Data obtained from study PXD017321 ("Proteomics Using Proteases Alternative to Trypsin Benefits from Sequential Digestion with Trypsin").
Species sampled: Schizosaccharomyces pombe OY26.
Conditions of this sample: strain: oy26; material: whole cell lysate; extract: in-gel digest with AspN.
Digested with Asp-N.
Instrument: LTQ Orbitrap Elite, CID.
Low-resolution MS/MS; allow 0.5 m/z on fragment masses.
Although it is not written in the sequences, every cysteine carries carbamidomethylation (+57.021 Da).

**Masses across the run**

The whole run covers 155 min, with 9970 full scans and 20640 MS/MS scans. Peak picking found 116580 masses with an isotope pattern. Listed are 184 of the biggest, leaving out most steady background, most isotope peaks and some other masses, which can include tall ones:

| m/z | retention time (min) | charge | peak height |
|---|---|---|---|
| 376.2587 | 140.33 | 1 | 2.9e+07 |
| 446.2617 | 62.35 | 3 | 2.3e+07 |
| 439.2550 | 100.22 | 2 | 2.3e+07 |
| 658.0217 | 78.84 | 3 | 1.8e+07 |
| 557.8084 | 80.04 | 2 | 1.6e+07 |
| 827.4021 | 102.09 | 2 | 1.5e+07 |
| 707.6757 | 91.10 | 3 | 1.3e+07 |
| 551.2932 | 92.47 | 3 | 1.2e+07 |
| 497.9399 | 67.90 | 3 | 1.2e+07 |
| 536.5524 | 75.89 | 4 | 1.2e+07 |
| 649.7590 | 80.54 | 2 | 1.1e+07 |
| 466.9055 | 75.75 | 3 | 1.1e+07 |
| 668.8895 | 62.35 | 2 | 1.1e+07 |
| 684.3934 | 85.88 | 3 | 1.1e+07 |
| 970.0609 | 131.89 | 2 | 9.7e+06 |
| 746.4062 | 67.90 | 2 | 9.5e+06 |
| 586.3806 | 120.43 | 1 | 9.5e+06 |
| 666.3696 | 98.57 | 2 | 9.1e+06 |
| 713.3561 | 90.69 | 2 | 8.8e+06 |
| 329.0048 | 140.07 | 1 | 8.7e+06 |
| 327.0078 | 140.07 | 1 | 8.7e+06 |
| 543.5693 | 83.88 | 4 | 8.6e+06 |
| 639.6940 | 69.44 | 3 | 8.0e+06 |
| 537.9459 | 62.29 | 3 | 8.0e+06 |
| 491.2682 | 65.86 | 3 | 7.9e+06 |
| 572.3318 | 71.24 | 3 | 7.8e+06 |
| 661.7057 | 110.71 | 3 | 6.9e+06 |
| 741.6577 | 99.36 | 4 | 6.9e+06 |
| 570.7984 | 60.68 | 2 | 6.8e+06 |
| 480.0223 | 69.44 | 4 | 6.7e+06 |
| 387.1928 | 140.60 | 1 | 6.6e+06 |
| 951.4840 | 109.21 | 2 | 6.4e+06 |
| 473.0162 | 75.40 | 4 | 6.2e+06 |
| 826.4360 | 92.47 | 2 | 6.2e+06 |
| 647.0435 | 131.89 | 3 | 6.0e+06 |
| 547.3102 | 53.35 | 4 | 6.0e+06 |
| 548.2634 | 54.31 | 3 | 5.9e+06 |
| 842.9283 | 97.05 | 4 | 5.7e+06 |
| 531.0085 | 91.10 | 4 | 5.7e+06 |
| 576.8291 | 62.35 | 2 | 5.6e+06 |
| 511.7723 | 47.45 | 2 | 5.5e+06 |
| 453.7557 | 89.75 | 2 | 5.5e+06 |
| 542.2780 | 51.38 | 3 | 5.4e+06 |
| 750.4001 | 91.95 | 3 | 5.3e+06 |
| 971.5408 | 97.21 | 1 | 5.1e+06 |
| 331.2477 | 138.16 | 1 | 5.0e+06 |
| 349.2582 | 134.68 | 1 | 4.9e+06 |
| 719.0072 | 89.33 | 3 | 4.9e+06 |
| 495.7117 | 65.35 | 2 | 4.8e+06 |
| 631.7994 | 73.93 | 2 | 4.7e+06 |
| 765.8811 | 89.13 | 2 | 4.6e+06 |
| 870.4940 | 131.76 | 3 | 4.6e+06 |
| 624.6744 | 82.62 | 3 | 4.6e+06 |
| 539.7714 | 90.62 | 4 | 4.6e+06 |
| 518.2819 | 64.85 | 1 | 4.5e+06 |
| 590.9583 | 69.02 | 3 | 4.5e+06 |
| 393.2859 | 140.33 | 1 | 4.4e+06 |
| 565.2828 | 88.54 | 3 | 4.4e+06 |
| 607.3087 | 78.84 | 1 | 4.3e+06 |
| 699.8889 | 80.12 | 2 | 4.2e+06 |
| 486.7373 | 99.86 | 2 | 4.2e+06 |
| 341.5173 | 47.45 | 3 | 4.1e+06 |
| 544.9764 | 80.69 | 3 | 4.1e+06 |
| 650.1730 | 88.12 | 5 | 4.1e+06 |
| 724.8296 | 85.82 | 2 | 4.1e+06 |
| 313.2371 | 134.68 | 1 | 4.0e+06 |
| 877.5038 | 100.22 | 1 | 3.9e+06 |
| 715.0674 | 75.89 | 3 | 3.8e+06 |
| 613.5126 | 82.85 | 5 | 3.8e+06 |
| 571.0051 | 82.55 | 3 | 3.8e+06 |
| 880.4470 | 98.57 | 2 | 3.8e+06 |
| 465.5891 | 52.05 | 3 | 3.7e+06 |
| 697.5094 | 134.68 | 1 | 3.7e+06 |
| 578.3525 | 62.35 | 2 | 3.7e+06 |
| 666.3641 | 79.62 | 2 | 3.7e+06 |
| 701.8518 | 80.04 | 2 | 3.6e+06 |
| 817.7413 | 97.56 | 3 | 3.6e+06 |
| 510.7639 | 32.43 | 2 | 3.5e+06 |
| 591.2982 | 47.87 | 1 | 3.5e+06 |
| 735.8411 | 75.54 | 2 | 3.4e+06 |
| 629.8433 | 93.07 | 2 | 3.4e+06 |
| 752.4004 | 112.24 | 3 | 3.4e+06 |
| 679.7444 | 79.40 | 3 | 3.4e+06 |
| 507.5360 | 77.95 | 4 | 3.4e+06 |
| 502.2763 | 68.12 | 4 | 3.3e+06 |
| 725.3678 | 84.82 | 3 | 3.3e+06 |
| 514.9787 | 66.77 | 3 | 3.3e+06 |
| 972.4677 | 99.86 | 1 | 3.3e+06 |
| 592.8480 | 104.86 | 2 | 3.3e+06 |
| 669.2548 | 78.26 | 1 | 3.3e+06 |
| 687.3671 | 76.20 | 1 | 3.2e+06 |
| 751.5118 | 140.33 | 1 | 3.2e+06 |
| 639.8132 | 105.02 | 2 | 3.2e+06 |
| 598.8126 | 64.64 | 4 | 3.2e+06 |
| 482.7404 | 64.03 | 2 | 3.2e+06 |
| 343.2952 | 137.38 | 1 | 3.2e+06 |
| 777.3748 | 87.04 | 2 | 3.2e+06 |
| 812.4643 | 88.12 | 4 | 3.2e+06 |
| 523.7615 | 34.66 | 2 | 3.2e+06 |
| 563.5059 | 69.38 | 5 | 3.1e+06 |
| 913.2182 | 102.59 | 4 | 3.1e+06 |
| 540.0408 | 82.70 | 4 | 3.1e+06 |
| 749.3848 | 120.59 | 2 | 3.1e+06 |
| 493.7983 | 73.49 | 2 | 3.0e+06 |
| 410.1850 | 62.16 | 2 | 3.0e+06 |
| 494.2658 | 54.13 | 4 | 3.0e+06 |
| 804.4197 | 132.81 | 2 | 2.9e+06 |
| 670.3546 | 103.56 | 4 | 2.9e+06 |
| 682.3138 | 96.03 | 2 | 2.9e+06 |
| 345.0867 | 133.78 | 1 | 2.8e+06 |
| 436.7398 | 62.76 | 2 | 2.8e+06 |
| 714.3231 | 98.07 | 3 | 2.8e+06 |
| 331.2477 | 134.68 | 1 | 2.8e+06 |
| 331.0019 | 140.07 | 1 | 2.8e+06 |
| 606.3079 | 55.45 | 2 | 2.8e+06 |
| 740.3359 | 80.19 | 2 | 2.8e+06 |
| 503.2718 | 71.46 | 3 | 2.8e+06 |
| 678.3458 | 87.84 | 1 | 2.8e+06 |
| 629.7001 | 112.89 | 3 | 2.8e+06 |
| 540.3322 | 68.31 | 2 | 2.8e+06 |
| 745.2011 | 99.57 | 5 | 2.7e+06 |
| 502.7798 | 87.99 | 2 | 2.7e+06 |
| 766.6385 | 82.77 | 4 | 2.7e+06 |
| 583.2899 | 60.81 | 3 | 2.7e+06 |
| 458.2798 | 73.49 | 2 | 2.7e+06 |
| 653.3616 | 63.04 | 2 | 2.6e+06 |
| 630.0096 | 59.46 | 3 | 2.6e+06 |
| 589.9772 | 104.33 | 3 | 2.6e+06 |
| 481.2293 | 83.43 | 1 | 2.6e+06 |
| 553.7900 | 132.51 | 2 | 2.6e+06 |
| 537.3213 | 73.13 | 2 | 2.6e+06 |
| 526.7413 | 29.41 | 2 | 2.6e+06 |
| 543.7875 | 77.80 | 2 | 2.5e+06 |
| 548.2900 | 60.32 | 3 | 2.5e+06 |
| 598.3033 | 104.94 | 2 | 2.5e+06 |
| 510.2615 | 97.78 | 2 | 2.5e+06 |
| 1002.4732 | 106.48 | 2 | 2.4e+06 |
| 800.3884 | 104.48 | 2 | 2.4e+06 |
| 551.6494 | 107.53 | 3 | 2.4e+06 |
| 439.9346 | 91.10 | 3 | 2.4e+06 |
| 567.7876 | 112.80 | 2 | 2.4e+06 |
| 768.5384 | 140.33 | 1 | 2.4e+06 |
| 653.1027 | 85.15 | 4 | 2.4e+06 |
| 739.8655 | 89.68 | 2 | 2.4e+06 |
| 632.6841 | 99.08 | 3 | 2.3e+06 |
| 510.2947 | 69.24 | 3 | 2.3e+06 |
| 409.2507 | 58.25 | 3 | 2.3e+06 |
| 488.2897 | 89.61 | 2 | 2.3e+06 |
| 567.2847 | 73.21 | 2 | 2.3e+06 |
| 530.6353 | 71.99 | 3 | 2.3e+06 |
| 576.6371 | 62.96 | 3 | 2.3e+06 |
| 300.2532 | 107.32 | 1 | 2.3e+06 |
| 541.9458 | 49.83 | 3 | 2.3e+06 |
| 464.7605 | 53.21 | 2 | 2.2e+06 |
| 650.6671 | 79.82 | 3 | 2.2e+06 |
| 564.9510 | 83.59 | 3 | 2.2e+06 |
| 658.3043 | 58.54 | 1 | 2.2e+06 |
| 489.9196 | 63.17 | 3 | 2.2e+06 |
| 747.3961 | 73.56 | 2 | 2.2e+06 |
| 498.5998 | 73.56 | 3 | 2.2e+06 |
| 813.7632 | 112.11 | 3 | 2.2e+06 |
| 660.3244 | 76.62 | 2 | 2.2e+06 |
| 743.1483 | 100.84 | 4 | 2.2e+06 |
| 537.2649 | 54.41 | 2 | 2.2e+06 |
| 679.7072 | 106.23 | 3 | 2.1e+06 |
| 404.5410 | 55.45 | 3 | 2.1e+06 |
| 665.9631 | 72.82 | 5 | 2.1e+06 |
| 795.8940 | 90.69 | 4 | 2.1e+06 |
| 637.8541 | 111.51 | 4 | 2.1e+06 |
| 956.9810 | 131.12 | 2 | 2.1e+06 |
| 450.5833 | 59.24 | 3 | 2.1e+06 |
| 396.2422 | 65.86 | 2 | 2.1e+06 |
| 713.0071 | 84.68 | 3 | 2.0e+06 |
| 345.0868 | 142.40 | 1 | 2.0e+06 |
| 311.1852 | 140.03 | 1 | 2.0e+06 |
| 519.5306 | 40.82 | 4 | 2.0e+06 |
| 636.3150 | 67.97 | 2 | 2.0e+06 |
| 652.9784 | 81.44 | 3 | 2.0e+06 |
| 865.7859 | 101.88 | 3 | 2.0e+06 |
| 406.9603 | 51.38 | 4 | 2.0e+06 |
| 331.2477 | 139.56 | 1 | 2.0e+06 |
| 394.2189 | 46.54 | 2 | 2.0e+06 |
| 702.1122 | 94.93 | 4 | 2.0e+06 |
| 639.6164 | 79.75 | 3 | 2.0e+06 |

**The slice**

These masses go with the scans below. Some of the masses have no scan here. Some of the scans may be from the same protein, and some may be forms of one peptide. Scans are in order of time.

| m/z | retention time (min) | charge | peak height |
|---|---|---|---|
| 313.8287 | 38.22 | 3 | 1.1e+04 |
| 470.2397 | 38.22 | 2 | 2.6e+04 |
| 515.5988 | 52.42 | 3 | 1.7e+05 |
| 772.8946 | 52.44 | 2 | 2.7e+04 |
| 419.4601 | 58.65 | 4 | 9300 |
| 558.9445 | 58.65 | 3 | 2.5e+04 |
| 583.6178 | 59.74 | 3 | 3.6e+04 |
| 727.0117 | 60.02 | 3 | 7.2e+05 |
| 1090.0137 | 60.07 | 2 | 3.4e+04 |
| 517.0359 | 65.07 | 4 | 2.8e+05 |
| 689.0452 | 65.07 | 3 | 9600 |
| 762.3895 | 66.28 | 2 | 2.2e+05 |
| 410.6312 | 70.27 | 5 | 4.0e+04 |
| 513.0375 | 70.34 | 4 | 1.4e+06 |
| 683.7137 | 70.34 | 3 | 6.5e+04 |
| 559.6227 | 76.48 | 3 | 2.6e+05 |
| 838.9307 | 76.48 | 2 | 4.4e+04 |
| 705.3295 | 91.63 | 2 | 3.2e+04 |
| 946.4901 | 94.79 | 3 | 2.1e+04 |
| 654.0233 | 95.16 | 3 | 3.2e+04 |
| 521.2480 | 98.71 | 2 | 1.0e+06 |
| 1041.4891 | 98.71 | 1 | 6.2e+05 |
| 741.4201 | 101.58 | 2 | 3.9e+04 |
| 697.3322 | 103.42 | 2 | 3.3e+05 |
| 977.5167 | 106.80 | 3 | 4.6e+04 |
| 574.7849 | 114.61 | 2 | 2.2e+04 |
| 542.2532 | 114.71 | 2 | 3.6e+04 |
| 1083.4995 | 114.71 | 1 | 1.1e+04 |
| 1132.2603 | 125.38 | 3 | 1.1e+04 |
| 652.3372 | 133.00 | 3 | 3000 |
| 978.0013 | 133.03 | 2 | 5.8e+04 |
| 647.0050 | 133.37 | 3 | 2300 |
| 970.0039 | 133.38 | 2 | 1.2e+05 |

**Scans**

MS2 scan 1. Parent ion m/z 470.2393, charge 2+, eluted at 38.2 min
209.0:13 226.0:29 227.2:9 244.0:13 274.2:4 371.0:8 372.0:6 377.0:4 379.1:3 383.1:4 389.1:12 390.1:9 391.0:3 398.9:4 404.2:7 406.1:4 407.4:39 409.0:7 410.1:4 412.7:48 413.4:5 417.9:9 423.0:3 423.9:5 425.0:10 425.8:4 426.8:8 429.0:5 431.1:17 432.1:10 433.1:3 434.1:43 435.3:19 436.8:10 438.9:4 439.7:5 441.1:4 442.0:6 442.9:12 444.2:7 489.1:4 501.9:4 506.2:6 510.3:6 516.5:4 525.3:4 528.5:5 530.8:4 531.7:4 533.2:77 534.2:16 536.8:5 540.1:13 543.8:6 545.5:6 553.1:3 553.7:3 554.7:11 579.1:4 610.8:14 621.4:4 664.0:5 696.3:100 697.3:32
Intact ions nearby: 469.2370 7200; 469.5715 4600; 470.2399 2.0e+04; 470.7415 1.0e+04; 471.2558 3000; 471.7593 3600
Rank 1: DKYVCVR (near certain, 99%)
Fragment ions: y(5) 696.3, y(4) 533.2, y(6)++ 412.7, y(3) 434.1, y(5) isotope 697.3, b(2)-H2O 226.0, y(4) isotope 534.2, b(2) 244.0, b(3)-H2O 389.1, b(4) 506.2, y(2) 274.2, a(3) 379.1

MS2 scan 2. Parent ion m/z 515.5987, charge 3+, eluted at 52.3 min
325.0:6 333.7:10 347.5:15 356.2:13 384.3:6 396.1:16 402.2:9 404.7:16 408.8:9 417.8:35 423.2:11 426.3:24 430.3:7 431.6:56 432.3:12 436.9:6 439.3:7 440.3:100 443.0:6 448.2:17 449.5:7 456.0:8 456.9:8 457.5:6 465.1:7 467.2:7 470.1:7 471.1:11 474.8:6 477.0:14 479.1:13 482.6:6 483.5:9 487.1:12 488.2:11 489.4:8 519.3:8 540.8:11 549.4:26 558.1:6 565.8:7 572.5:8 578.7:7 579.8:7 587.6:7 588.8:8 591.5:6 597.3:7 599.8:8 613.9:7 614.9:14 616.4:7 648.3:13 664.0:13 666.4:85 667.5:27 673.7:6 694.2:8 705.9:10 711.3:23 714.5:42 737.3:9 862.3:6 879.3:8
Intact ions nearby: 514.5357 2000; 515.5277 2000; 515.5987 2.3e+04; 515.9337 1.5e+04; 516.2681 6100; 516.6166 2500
Rank 1: DRNPNNPAFATKTV (near certain, 99%)
Fragment ions: b(8)++ 440.3, y(6) 666.4, b(8)-H2O++ or b(8)-NH3++ 431.6, b(13)++ 714.5, y(8)++ 417.8, y(6) isotope 667.5, b(10)++ 549.4, b(6) 711.3, y(4) 448.2, b(7)++ 404.7, y(6)-H2O 648.3, b(12)++ 664.0, b(6)++ 356.2, y(6)++ 333.7, y(7) 737.3, y(5) 519.3, b(8) 879.3, b(6)-NH3 694.2, b(11)++ 599.8, b(5) 597.3, y(4)-H2O 430.3, y(9)++ 474.8

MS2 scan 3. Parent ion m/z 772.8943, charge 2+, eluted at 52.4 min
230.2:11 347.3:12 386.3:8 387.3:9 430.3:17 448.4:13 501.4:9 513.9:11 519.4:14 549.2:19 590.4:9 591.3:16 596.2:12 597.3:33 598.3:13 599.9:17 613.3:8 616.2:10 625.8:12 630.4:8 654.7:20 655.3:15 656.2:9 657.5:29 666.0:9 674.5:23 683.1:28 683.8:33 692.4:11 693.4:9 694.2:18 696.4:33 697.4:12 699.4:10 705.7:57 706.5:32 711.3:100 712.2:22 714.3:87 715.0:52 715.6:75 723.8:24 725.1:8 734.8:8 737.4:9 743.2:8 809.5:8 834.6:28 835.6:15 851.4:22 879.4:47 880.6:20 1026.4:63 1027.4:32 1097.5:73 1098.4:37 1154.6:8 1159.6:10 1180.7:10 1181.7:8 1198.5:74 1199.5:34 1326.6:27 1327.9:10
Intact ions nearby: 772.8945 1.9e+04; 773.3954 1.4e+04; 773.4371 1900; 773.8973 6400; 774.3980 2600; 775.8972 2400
Same neutral mass as scan 2, in a different charge state and at about the same time. Shared peaks include that scan's b(6), b(8), b(10)++, b(11)++, b(13)++, y(4), y(5) and y(7).
Rank 1: DRNPNNPAFATKTV (near certain, 99%)
Fragment ions: b(6) 711.3, b(13)++ 714.3, y(13)++ 715.6, b(11) 1198.5, b(10) 1097.5, b(9) 1026.4, b(8) 879.4, b(10) isotope 1098.4, b(11) isotope 1199.5, b(5) 597.3, b(9) isotope 1027.4, y(8) 834.6, b(12) 1326.6, a(8) 851.4, b(6) isotope 712.2, b(8) isotope 880.6, b(10)++ 549.2, b(6)-NH3 694.2, b(11)++ 599.9, y(4)-H2O 430.3, y(8) isotope 835.6, y(5) 519.4, b(5) isotope 598.3, y(4) 448.4, y(3) 347.3, b(9)++ 513.9, y(11) 1159.6, y(7) 737.4, b(3) 386.3

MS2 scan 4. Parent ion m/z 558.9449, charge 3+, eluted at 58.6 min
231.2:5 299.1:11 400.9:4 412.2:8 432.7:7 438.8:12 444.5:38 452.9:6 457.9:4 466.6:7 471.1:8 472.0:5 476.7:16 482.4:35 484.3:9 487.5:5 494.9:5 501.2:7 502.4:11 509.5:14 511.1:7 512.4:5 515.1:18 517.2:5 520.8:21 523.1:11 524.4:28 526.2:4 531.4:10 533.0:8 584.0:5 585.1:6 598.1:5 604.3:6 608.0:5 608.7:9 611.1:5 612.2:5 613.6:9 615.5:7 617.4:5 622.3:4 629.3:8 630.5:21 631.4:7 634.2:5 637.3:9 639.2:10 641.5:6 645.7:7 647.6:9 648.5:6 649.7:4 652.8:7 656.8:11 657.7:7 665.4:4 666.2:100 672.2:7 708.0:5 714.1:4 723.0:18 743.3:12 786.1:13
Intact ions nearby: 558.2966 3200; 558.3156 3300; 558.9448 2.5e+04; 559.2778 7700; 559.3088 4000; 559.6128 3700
Rank 1: DDNPEHSHLQTRLL (near certain, 99%)
Fragment ions: y(11)++ 666.2, y(11)+++ 444.5, y(12)+++ 482.4, y(5) 630.5, y(13)+++ 520.8, y(12)++ 723.0, y(6) 743.3, b(9)++ 523.1, y(4) 502.4, y(8)++ or y(4)-H2O 484.3, y(10)+++ 412.2, y(5) isotope 631.4, y(10)++ 617.4, b(2) 231.2

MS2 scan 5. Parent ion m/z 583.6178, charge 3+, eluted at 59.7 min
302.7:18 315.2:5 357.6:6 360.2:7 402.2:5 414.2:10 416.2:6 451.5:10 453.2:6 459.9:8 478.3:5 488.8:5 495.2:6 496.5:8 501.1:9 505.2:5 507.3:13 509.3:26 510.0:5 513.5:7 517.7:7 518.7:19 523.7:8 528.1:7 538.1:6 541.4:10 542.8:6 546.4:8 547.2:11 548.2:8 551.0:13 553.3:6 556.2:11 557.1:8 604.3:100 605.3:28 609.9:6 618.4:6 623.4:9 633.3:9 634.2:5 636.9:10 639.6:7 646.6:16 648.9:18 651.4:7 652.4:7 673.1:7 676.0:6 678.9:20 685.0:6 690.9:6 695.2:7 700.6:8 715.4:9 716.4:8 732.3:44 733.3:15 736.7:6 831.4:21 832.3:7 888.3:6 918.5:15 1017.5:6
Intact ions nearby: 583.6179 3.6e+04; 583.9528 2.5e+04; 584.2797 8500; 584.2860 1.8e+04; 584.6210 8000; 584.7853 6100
Rank 1: DKCTGAVVGEQPFGGAR (near certain, 99%)
Fragment ions: y(6) 604.3, y(7) or b(7) 732.3, y(6) isotope 605.3, y(10)++ or b(10)++ 509.3, b(8) 831.4, y(6)++ 302.7, y(9) 918.5, y(5) 507.3, b(6) 633.3, y(9)++ 459.9, b(8) isotope 832.3, y(4) 360.2, b(8)++ 416.2, b(4) 505.2

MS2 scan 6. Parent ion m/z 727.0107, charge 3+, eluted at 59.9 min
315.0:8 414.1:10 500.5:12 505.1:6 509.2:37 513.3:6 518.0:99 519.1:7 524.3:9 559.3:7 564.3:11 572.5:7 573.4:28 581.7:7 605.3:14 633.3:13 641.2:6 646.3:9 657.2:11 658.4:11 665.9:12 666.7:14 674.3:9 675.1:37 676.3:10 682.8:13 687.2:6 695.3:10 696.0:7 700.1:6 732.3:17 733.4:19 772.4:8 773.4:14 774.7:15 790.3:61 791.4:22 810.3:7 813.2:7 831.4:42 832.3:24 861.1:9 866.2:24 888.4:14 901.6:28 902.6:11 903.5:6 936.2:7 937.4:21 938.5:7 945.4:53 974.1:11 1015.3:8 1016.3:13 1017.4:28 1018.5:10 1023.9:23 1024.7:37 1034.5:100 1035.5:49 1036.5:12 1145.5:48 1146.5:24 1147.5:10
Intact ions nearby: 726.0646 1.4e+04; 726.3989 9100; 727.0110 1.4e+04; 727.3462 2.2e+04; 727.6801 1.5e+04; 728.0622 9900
Relative to scan 5, this peptide measures about 430.18 Da heavier. The peaks in common include that scan's b(4), b(6) and b(8). Shifted by that mass, divided by the ion's charge: that scan's y(4) to 790.3 (y(9) here), y(5) to 937.4 (y(10) here), y(6) to 1034.5 (y(11) here), y(6)++ to 518.0 (y(11)++ here), y(9)++ to 675.1 (y(14)++ here).
Rank 1: DKCTGAVVGEQPFGGARASGTN (near certain, 99%)
Fragment ions: y(11) 1034.5, y(11)++ 518.0, y(9) 790.3, b(19)++ 945.4, y(11) isotope 1035.5, b(11) 1145.5, b(8) 831.4, y(14)++ 675.1, b(10)++ 509.2, b(10) 1017.4, b(18)++ 901.6, b(8) isotope 832.3, b(17)++ 866.2, b(11) isotope 1146.5, y(9) isotope 791.4, y(10) 937.4, y(8) 733.4, b(7) 732.3, b(9) or y(19)++ 888.4, y(6) 605.3, b(6) 633.3, y(14)-H2O++ 665.9, b(11)-H2O++ 564.3, b(13)++ 695.3, y(7) 676.3, b(10) isotope 1018.5, y(13)++ 646.3, y(9)-H2O 772.4, y(12)++ 581.7, y(10) isotope 938.5, b(4) 505.1

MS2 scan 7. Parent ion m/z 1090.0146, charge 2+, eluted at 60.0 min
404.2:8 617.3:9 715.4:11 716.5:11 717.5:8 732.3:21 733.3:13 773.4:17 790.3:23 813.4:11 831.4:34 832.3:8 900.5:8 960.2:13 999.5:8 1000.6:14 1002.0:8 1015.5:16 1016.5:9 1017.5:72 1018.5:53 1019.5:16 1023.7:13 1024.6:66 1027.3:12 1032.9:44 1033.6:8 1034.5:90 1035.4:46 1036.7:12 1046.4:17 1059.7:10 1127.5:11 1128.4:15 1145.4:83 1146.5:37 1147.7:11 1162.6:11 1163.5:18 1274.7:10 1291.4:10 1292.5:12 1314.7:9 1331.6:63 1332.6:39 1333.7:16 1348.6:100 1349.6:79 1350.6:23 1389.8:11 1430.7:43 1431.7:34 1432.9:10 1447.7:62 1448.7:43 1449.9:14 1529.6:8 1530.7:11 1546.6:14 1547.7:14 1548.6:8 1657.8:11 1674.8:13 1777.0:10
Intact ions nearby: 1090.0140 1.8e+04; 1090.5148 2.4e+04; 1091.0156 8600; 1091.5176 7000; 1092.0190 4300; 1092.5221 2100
The same neutral mass as scan 6, at another charge and at about the same time. Recurring here: that scan's b(7), b(8), b(10), b(11), y(8), y(9) and y(11).
Rank 1: DKCTGAVVGEQPFGGARASGTN (near certain, 99%)
Fragment ions: y(14) 1348.6, y(11) 1034.5, b(11) 1145.4, y(14) isotope 1349.6, b(10) 1017.5, y(14)-NH3 1331.6, y(15) 1447.7, b(10) isotope 1018.5, y(11) isotope 1035.4, y(21)++ 1032.9, y(15)-NH3 1430.7, y(15) isotope 1448.7, y(14)-NH3 isotope 1332.6, b(11) isotope 1146.5, b(8) 831.4, y(15)-NH3 isotope 1431.7, y(9) 790.3, b(7) 732.3, y(9)-NH3 773.4, b(11)-NH3 1128.4, y(16) or a(16) 1546.6, y(8) 733.3, y(18) 1674.8, y(12) 1162.6, y(18)-NH3 1657.8, b(13) 1389.8, b(11)-H2O 1127.5, b(8)-H2O 813.4, y(13) 1291.4, b(8) isotope 832.3, b(10)-H2O 999.5, b(3) 404.2

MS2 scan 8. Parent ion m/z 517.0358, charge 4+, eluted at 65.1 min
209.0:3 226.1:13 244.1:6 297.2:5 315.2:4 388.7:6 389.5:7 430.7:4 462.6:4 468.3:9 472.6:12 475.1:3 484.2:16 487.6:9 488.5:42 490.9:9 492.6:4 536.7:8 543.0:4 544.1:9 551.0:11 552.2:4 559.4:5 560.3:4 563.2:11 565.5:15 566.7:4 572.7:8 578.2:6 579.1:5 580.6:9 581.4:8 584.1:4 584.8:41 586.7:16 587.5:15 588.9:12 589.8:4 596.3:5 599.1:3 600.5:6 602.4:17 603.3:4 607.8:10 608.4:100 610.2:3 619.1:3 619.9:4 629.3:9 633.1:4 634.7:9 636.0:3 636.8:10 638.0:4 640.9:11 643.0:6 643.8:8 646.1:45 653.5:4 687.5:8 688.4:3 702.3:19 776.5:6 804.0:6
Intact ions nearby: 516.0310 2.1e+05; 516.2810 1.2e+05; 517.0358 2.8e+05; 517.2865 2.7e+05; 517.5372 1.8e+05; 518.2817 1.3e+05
Rank 1: DKAGSGM[Oxidation]ILSRFVSPRSIK (near certain, 99%)
Fragment ions: y(17)+++ 608.4, b(10)++ 488.5, y(16)+++ 584.8, y(12)++ 702.3, y(15)+++ 565.5, b(2)-H2O 226.1, y(10)++ 588.9, y(6) 687.5, y(14)++ 804.0, b(2) 244.1, y(5) 600.5, b(3) 315.2, y(6) isotope 688.4

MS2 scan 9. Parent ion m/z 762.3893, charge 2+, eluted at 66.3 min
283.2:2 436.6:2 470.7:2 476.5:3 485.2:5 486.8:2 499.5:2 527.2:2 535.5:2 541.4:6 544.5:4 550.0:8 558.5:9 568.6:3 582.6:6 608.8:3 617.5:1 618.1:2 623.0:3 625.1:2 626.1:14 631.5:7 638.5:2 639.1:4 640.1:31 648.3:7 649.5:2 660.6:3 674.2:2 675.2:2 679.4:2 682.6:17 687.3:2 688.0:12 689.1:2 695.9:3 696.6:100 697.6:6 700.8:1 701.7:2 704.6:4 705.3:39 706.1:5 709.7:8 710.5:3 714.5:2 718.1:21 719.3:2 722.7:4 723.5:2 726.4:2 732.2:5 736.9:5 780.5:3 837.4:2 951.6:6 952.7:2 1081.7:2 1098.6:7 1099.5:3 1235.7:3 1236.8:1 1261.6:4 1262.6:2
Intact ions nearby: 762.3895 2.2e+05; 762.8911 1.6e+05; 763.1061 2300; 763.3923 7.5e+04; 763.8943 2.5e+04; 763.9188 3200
Rank 1: DRLRNAAGNFYIN (near certain, 98%)
Fragment ions: b(12)++ 696.6, y(12)++ 705.3, b(11)++ 640.1, b(10)++ 558.5, b(10)-NH3 1098.6, b(9)-NH3 951.6, b(4) 541.4, b(11)-NH3 1261.6, y(11)-NH3 1235.7, b(10)-NH3 isotope 1099.5, b(11)-NH3 isotope 1262.6, b(9)-NH3 isotope 952.7, b(6) 726.4, y(11)-NH3 isotope 1236.8

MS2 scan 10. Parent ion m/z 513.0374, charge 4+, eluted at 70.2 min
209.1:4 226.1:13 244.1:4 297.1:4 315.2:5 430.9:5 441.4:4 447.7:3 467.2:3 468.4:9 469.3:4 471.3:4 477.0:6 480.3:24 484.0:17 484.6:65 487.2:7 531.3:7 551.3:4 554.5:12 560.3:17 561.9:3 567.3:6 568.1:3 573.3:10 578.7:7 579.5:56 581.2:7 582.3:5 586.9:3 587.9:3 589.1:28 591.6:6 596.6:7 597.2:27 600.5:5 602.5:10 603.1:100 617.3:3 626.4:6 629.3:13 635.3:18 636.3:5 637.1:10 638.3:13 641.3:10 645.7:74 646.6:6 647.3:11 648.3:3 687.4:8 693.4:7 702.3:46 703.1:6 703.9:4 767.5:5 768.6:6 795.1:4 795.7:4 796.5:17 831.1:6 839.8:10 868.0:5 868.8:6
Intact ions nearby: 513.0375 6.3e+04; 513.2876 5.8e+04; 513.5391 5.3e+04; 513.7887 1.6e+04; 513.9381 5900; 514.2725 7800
Compared with scan 8, the neutral mass is about 15.99 Da lighter. Shared peaks include scan 8's b(2), b(3), y(5), y(6), y(10)++ and y(12)++. Shifted by that mass, divided by the ion's charge: that scan's y(15)+++ to 560.3, y(16)+++ to 579.5, y(17)+++ to 603.1.
Rank 1: DKAGSGMILSRFVSPRSIK (near certain, 99%)
Fragment ions: y(17)+++ 603.1, y(11)++ or y(18)+++ 645.7, y(16)+++ 579.5, y(12)++ 702.3, y(10)++ 589.1, b(18)+++ 635.3, y(15)+++ 560.3, b(14)+++ 484.0, b(2)-H2O 226.1, b(7) 647.3, y(15)++ 839.8, y(12)+++ 468.4, y(6) 687.4, y(13)++ 767.5, b(3) 315.2, y(5) 600.5, y(16)++ 868.0, b(2) 244.1, b(3)-H2O 297.1, b(7) isotope 648.3

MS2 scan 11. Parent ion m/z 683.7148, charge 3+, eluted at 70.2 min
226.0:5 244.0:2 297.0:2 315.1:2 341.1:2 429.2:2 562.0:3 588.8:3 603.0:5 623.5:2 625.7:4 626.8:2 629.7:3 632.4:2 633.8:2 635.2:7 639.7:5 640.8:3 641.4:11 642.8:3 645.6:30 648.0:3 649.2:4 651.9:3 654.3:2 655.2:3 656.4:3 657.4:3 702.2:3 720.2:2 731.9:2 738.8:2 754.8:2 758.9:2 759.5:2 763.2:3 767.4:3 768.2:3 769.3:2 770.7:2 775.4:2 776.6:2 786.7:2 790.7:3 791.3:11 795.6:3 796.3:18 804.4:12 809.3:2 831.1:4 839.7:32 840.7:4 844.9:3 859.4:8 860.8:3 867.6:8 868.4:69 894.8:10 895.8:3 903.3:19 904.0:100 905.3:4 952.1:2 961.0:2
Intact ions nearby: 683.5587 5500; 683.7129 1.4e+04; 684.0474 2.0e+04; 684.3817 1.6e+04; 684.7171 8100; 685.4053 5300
The same neutral mass as scan 10, at another charge and at about the same time. Shared peaks include that scan's b(2), b(3), y(10)++, y(13)++, y(15)++ and y(16)++.
Rank 1: DKAGSGMILSRFVSPRSIK (near certain, 99%)
Fragment ions: y(17)++ 904.0, y(16)++ 868.4, y(15)++ 839.7, y(11)++ or y(18)+++ 645.6, y(14)++ 796.3, y(16)-H2O++ or y(16)-NH3++ 859.4, y(10)++ 588.8, y(13)++ 767.4, b(2) 244.0, b(18)++ 952.1, b(3) 315.1

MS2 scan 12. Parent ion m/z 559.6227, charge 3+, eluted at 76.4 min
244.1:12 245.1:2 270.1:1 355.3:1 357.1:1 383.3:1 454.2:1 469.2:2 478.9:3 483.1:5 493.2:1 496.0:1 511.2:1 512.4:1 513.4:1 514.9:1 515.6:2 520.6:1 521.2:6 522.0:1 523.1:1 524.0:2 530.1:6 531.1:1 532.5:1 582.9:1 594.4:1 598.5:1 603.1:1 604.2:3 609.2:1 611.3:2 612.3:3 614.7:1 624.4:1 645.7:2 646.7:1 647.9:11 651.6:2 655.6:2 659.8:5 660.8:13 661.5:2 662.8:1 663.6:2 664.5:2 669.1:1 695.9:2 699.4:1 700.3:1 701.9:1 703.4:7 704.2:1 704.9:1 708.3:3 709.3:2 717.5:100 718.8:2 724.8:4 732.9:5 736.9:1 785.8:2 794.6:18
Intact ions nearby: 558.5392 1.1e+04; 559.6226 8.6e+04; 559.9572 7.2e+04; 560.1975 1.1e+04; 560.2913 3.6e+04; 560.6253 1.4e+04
Rank 1: DPGLAVRMASHANLPGA (near certain, 99%)
Fragment ions: b(14)++ 717.5, b(16)++ 794.6, b(13)++ 660.8, y(3) 244.1, y(13)++ 647.9, y(15)++ 732.9, y(12)++ 612.3

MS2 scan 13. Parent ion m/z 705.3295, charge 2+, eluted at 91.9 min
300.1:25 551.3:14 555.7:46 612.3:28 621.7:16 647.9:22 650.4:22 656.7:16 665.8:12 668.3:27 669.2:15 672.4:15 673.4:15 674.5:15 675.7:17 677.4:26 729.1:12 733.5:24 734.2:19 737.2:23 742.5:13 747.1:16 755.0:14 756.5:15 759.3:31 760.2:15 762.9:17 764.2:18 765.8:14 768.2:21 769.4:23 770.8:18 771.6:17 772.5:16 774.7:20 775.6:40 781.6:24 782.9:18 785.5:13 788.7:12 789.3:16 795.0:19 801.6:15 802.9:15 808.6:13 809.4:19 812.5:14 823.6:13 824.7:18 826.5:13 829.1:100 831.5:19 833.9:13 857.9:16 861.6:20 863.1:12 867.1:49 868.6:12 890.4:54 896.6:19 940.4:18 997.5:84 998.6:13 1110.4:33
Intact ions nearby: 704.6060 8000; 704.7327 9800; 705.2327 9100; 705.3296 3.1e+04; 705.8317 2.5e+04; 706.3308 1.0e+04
Rank 1: DAILGNQM[Oxidation]FTHF (near certain, 99%)
Fragment ions: y(8) 997.5, y(9)++ 555.7, y(9) 1110.4, y(10)++ 612.3, b(3) 300.1, y(11)++ 647.9, y(7) 940.4, y(4) 551.3, y(6) 826.5, y(8) isotope 998.6

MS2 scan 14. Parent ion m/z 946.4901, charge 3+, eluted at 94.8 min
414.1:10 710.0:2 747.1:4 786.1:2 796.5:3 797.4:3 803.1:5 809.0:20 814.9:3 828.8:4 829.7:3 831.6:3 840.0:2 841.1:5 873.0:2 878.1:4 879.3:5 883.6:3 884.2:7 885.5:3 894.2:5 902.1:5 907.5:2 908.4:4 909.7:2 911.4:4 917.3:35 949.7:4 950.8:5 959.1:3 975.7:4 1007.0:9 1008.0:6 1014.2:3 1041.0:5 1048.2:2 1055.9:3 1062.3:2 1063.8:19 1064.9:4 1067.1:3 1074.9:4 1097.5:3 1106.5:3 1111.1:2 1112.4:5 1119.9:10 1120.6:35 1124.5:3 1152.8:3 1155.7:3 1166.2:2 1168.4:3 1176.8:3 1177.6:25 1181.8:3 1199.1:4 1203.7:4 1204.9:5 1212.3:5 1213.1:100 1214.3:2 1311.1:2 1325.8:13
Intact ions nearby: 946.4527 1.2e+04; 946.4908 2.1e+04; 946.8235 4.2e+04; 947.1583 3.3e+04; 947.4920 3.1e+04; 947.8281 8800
Rank 1: DDNPEHSHLQTRLLEINLINAPQVA (very likely, 90%)
Fragment ions: b(21)++ 1213.1, b(24)+++ 917.3, b(20)++ 1177.6, b(21)+++ 809.0, b(18)++ 1063.8, b(19)++ 1119.9, y(4) 414.1, b(17)++ 1007.0

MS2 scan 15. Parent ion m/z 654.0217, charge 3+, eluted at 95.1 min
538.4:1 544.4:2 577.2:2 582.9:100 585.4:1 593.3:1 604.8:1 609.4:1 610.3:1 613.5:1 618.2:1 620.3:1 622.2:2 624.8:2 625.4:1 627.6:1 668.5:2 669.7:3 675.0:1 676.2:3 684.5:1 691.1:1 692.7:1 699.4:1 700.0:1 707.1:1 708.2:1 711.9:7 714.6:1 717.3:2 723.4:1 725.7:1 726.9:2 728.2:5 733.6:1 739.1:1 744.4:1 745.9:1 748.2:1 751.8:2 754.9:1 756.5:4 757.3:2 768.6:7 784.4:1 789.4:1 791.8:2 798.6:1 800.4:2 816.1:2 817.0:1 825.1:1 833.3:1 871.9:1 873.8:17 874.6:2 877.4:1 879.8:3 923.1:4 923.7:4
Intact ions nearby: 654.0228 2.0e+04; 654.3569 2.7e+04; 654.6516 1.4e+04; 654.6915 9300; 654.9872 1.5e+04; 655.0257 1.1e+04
Rank 1: DVPILLTNFRAKSPYEP (very likely, 95%)
Fragment ions: y(15)+++ 582.9, y(15)++ 873.8, y(12)++ 711.9

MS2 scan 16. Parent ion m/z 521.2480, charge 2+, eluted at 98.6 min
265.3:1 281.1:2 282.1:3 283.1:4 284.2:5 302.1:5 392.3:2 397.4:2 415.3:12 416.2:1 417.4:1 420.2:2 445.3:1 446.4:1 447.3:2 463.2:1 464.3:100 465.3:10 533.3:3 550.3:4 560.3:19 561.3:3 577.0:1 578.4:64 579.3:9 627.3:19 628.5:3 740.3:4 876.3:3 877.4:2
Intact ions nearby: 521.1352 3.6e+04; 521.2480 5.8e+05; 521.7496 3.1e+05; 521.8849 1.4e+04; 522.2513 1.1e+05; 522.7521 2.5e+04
Rank 1: DSVLYPSNF (near certain, 99%)
Fragment ions: y(4) 464.3, b(5) 578.4, y(5) 627.3, b(5)-H2O 560.3, b(4) 415.3, y(4) isotope 465.3, b(5) isotope 579.3, b(3)-H2O 284.2, b(3) 302.1, a(5) 550.3, y(6) 740.3, b(8) 876.3, y(5) isotope 628.5, b(8) isotope 877.4, b(4) isotope 416.2

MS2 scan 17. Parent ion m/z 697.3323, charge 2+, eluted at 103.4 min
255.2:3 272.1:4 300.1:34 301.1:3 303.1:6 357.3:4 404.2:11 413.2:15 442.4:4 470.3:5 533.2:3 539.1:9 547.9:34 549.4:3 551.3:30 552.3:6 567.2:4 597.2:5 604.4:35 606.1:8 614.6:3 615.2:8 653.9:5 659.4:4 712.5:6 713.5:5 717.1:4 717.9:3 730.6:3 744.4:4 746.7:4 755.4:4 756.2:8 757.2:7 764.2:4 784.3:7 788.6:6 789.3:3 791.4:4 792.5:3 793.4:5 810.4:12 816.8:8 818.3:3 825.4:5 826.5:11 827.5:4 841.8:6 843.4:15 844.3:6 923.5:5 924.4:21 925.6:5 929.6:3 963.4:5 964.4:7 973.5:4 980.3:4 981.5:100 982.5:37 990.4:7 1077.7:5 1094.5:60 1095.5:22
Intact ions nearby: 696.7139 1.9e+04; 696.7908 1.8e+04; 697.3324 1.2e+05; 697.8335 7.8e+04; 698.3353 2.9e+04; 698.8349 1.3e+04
Compared with scan 13, the neutral mass is about 15.99 Da lighter. Recurring here: scan 13's b(3) and y(4). Moved by the same mass, divided by the ion's charge: scan 13's y(6) to 810.4, y(7) to 924.4, y(8) to 981.5, y(9) to 1094.5, y(9)++ to 547.9.
Rank 1: DAILGNQMFTHF (near certain, 99%)
Fragment ions: y(8) 981.5, y(9) 1094.5, y(8) isotope 982.5, y(10)++ 604.4, b(3) 300.1, y(9)++ 547.9, y(4) 551.3, y(9) isotope 1095.5, y(7) 924.4, b(8) 843.4, b(4) 413.2, y(6) 810.4, y(3) 404.2, b(8)-NH3 826.5, y(8)-NH3 964.4, y(2) 303.1, y(4) isotope 552.3, b(8) isotope 844.3, b(7) 712.5, b(5) 470.3, y(7) isotope 925.6, y(6)-NH3 793.4, b(8)-H2O 825.4, y(8)-H2O 963.4, b(8)-NH3 isotope 827.5, b(9)-NH3 973.5, a(3) 272.1, b(6)-NH3 567.2, y(4)-H2O 533.2

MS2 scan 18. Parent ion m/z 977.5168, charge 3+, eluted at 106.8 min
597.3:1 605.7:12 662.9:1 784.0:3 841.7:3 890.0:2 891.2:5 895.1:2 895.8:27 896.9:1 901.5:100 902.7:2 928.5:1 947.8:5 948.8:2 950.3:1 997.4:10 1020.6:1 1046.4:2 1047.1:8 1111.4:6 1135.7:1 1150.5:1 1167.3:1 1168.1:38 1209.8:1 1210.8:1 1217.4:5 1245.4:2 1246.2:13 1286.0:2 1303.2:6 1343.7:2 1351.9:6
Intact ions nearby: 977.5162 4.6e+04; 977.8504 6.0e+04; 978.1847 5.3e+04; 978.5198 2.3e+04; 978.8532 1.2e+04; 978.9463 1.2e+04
Rank 1: DNPNGVNQVVIVDLEDPSNVLRRPISA (very likely, 90%)
Fragment ions: y(21)++ 1168.1, y(11)++ 605.7, y(18)++ 997.4, y(19)++ 1047.1, y(16)++ 891.2, y(22)++ 1217.4, y(15)++ 841.7, y(14)++ 784.0

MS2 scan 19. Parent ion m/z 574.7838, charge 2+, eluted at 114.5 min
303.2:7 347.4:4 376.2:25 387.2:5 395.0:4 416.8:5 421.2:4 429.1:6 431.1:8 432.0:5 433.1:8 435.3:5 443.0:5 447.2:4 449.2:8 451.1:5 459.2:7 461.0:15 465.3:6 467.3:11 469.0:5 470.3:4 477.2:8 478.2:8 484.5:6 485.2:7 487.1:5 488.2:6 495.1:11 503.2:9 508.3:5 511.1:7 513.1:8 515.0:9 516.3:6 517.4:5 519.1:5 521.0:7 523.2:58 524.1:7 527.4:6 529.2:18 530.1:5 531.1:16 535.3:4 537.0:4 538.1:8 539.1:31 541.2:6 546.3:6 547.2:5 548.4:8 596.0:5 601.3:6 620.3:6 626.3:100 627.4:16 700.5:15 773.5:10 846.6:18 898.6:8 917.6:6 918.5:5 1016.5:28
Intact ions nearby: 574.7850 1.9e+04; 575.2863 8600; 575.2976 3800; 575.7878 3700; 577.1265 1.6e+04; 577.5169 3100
Rank 1: DLFFPPEAVN (near certain, 99%)
Fragment ions: y(6) 626.3, b(4) 523.2, b(9) 1016.5, b(3) 376.2, y(5) 529.2, y(6) isotope 627.4, y(7) 773.5, y(3) 303.2, b(4) isotope 524.1, b(5) 620.3, y(5) isotope 530.1

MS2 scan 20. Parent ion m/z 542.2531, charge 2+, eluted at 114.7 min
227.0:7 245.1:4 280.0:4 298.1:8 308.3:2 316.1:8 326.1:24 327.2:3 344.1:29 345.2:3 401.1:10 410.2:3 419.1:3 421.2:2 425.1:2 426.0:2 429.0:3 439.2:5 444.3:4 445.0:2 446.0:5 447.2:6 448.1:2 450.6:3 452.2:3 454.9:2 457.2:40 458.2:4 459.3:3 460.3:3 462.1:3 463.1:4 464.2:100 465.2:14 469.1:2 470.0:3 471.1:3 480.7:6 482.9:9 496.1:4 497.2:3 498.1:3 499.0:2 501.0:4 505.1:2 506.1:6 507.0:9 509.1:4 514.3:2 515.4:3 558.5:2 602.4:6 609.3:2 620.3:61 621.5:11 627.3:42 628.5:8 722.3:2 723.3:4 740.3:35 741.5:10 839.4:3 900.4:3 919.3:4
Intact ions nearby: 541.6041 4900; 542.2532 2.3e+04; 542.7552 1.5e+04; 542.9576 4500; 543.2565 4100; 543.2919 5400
Compared with scan 16, this peptide measures about 42.01 Da heavier. The peaks in common include scan 16's y(4), y(5) and y(6). Moved by the same mass: scan 16's b(3) to 344.1, b(4) to 457.2, b(5) to 620.3.
Rank 1: [Acetyl]-DSVLYPSNF (very likely, 85%); none of these (long shot, 15%)
Fragment ions: y(4) 464.2, b(5) 620.3, y(5) 627.3, b(4) 457.2, y(6) 740.3, b(3) 344.1, b(3)-H2O 326.1, y(4) isotope 465.2, b(5) isotope 621.5, y(5) isotope 628.5, a(3) 316.1, b(2)-H2O 227.0, y(4)-NH3 447.2, b(4)-H2O 439.2, y(2) 280.0, b(4) isotope 458.2, y(6)-NH3 723.3, b(2) 245.1, b(8)-H2O 900.4, y(7) 839.4, y(6)-H2O 722.3, y(5)-H2O 609.3, y(4)-NH3 isotope 448.1

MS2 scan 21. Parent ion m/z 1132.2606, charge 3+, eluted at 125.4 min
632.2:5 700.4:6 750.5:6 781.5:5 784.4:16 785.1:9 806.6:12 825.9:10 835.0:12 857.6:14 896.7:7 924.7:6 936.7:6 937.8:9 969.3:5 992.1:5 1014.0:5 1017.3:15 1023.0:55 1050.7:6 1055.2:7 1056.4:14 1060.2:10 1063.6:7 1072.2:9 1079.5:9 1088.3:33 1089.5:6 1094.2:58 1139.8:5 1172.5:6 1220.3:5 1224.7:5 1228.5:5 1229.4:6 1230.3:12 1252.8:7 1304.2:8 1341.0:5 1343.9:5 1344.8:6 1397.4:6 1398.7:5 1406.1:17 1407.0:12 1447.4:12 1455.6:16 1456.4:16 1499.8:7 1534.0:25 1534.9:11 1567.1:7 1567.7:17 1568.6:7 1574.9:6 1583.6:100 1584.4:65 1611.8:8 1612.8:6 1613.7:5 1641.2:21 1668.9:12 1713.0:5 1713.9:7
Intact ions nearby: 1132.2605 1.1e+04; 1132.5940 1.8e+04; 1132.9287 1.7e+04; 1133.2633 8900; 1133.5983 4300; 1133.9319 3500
Rank 1: DFGKLATYTSQQNITPDYVSLLQNLVRVNP (very likely, 90%)
Fragment ions: b(28)++ 1583.6, y(29)+++ or b(29)+++ 1094.2, b(27)++ 1534.0, b(14) 1567.7, b(25)++ 1406.1, b(26)++ 1455.6, b(14)++ 784.4, b(15)++ 835.0, b(15) 1668.9, b(15)-H2O++ 825.9, b(19)++ 1072.2, b(14) isotope 1568.6, y(28)++ 1567.1, y(11) 1252.8, b(6) 632.2

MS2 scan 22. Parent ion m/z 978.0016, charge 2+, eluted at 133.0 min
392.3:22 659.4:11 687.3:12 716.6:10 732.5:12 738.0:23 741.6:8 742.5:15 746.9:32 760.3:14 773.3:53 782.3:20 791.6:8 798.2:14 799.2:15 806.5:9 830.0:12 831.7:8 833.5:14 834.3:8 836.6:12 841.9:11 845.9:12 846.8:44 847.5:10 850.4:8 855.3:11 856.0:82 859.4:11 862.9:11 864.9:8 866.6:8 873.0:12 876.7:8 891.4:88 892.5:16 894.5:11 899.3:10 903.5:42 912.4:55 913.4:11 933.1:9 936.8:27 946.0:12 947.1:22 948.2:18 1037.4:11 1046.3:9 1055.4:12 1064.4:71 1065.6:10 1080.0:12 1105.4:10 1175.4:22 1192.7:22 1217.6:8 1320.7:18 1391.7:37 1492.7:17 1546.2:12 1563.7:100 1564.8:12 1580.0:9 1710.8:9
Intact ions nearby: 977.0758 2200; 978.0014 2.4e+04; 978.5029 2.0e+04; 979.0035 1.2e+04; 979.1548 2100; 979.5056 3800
Rank 1: DIFM[Oxidation]SQNLVQQATAFLL (near certain, 99%)
Fragment ions: b(14) 1563.7, y(8) 891.4, b(9) 1064.4, b(12) 1391.7, b(10)-NH3 1175.4, b(10) 1192.7, y(3) 392.3, b(11) 1320.7, b(13) 1492.7, y(8) isotope 892.5, b(14) isotope 1564.8, b(9) isotope 1065.6, b(15) 1710.8, y(14) 1580.0, b(9)-H2O 1046.3, b(7)-H2O 834.3, y(11) 1217.6

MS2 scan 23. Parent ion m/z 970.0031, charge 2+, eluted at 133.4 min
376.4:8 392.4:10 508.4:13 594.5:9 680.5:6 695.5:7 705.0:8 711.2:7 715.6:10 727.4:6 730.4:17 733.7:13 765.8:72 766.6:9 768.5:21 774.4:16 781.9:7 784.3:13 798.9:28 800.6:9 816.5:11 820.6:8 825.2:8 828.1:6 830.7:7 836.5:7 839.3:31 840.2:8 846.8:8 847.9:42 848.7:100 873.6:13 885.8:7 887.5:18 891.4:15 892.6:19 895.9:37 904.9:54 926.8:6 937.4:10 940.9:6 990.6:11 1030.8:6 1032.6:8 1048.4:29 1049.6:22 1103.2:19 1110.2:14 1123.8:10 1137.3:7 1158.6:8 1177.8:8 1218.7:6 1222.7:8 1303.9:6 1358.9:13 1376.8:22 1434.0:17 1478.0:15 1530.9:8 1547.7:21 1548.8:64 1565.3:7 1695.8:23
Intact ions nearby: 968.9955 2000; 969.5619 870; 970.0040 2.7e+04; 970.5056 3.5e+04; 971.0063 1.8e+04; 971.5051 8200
Against scan 22, the neutral mass is about 16.00 Da lighter. Shared peaks include that scan's y(3) and y(8). Moved by the same mass: that scan's b(9) to 1048.4, b(14) to 1547.7.
Rank 1: DIFMSQNLVQQATAFLL (very likely, 90%)
Fragment ions: b(9) 1048.4, b(14) 1547.7, y(8) 891.4, y(9) 990.6, y(3) 392.4, b(10)-H2O 1158.6, b(7) 836.5

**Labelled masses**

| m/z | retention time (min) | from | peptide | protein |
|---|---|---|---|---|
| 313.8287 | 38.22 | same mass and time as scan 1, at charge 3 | DKYVCVR | chc1 |
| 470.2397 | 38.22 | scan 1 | DKYVCVR | chc1 |
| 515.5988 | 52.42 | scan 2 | DRNPNNPAFATKTV | chc1 |
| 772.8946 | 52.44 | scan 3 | DRNPNNPAFATKTV | chc1 |
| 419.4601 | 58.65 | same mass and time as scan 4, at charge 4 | DDNPEHSHLQTRLL | chc1 |
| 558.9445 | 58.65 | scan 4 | DDNPEHSHLQTRLL | chc1 |
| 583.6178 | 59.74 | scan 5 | DKCTGAVVGEQPFGGAR | SPBC24C6.04 |
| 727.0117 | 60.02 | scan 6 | DKCTGAVVGEQPFGGARASGTN | SPBC24C6.04 |
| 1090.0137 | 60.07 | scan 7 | DKCTGAVVGEQPFGGARASGTN | SPBC24C6.04 |
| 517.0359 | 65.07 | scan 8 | DKAGSGM[Oxidation]ILSRFVSPRSIK | SPBC24C6.04 |
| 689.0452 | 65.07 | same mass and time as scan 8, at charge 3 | DKAGSGM[Oxidation]ILSRFVSPRSIK | SPBC24C6.04 |
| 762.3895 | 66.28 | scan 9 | DRLRNAAGNFYIN | SPBC24C6.04 |
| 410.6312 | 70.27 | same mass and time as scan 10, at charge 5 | DKAGSGMILSRFVSPRSIK | SPBC24C6.04 |
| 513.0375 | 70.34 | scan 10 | DKAGSGMILSRFVSPRSIK | SPBC24C6.04 |
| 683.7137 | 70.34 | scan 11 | DKAGSGMILSRFVSPRSIK | SPBC24C6.04 |
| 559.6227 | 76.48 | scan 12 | DPGLAVRMASHANLPGA | chc1 |
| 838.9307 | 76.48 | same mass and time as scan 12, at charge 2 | DPGLAVRMASHANLPGA | chc1 |
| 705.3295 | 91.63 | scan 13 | DAILGNQM[Oxidation]FTHF | chc1 |
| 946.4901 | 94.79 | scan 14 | DDNPEHSHLQTRLLEINLINAPQVA | chc1 |
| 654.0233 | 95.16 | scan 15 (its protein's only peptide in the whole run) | DVPILLTNFRAKSPYEP | SPBC18A7.01 (rests on one peptide) |
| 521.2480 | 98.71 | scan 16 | DSVLYPSNF | SPBC24C6.04 |
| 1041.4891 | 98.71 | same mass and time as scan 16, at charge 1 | DSVLYPSNF | SPBC24C6.04 |
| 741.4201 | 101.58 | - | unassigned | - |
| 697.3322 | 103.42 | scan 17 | DAILGNQMFTHF | chc1 |
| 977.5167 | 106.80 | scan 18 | DNPNGVNQVVIVDLEDPSNVLRRPISA | chc1 |
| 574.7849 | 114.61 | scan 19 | DLFFPPEAVN | chc1 |
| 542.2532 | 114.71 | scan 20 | [Acetyl]-DSVLYPSNF | SPBC24C6.04 |
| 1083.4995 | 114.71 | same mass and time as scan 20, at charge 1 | [Acetyl]-DSVLYPSNF | SPBC24C6.04 |
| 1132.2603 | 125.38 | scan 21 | DFGKLATYTSQQNITPDYVSLLQNLVRVNP | chc1 |
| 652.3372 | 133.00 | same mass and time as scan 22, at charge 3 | DIFM[Oxidation]SQNLVQQATAFLL | chc1 |
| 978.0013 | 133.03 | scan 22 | DIFM[Oxidation]SQNLVQQATAFLL | chc1 |
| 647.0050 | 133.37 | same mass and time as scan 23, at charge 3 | DIFMSQNLVQQATAFLL | chc1 |
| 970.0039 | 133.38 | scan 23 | DIFMSQNLVQQATAFLL | chc1 |

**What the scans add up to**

- Scans 1, 2, 3, 4, 12, 13, 14, 17, 18, 19, 21, 22 and 23: 10 peptides of Probable clathrin heavy chain (chc1, Q10161). These scans cover residues 35-68, 233-256, 342-358, 495-524, 548-564 and 569-605 of its 1666 residues.
- Scans 5, 6, 7, 8, 9, 10, 11, 16 and 20: 5 peptides of Probable delta-1-pyrroline-5-carboxylate dehydrogenase (SPBC24C6.04, O74766). These scans cover residues 480-533 and 540-548 of its 548 residues.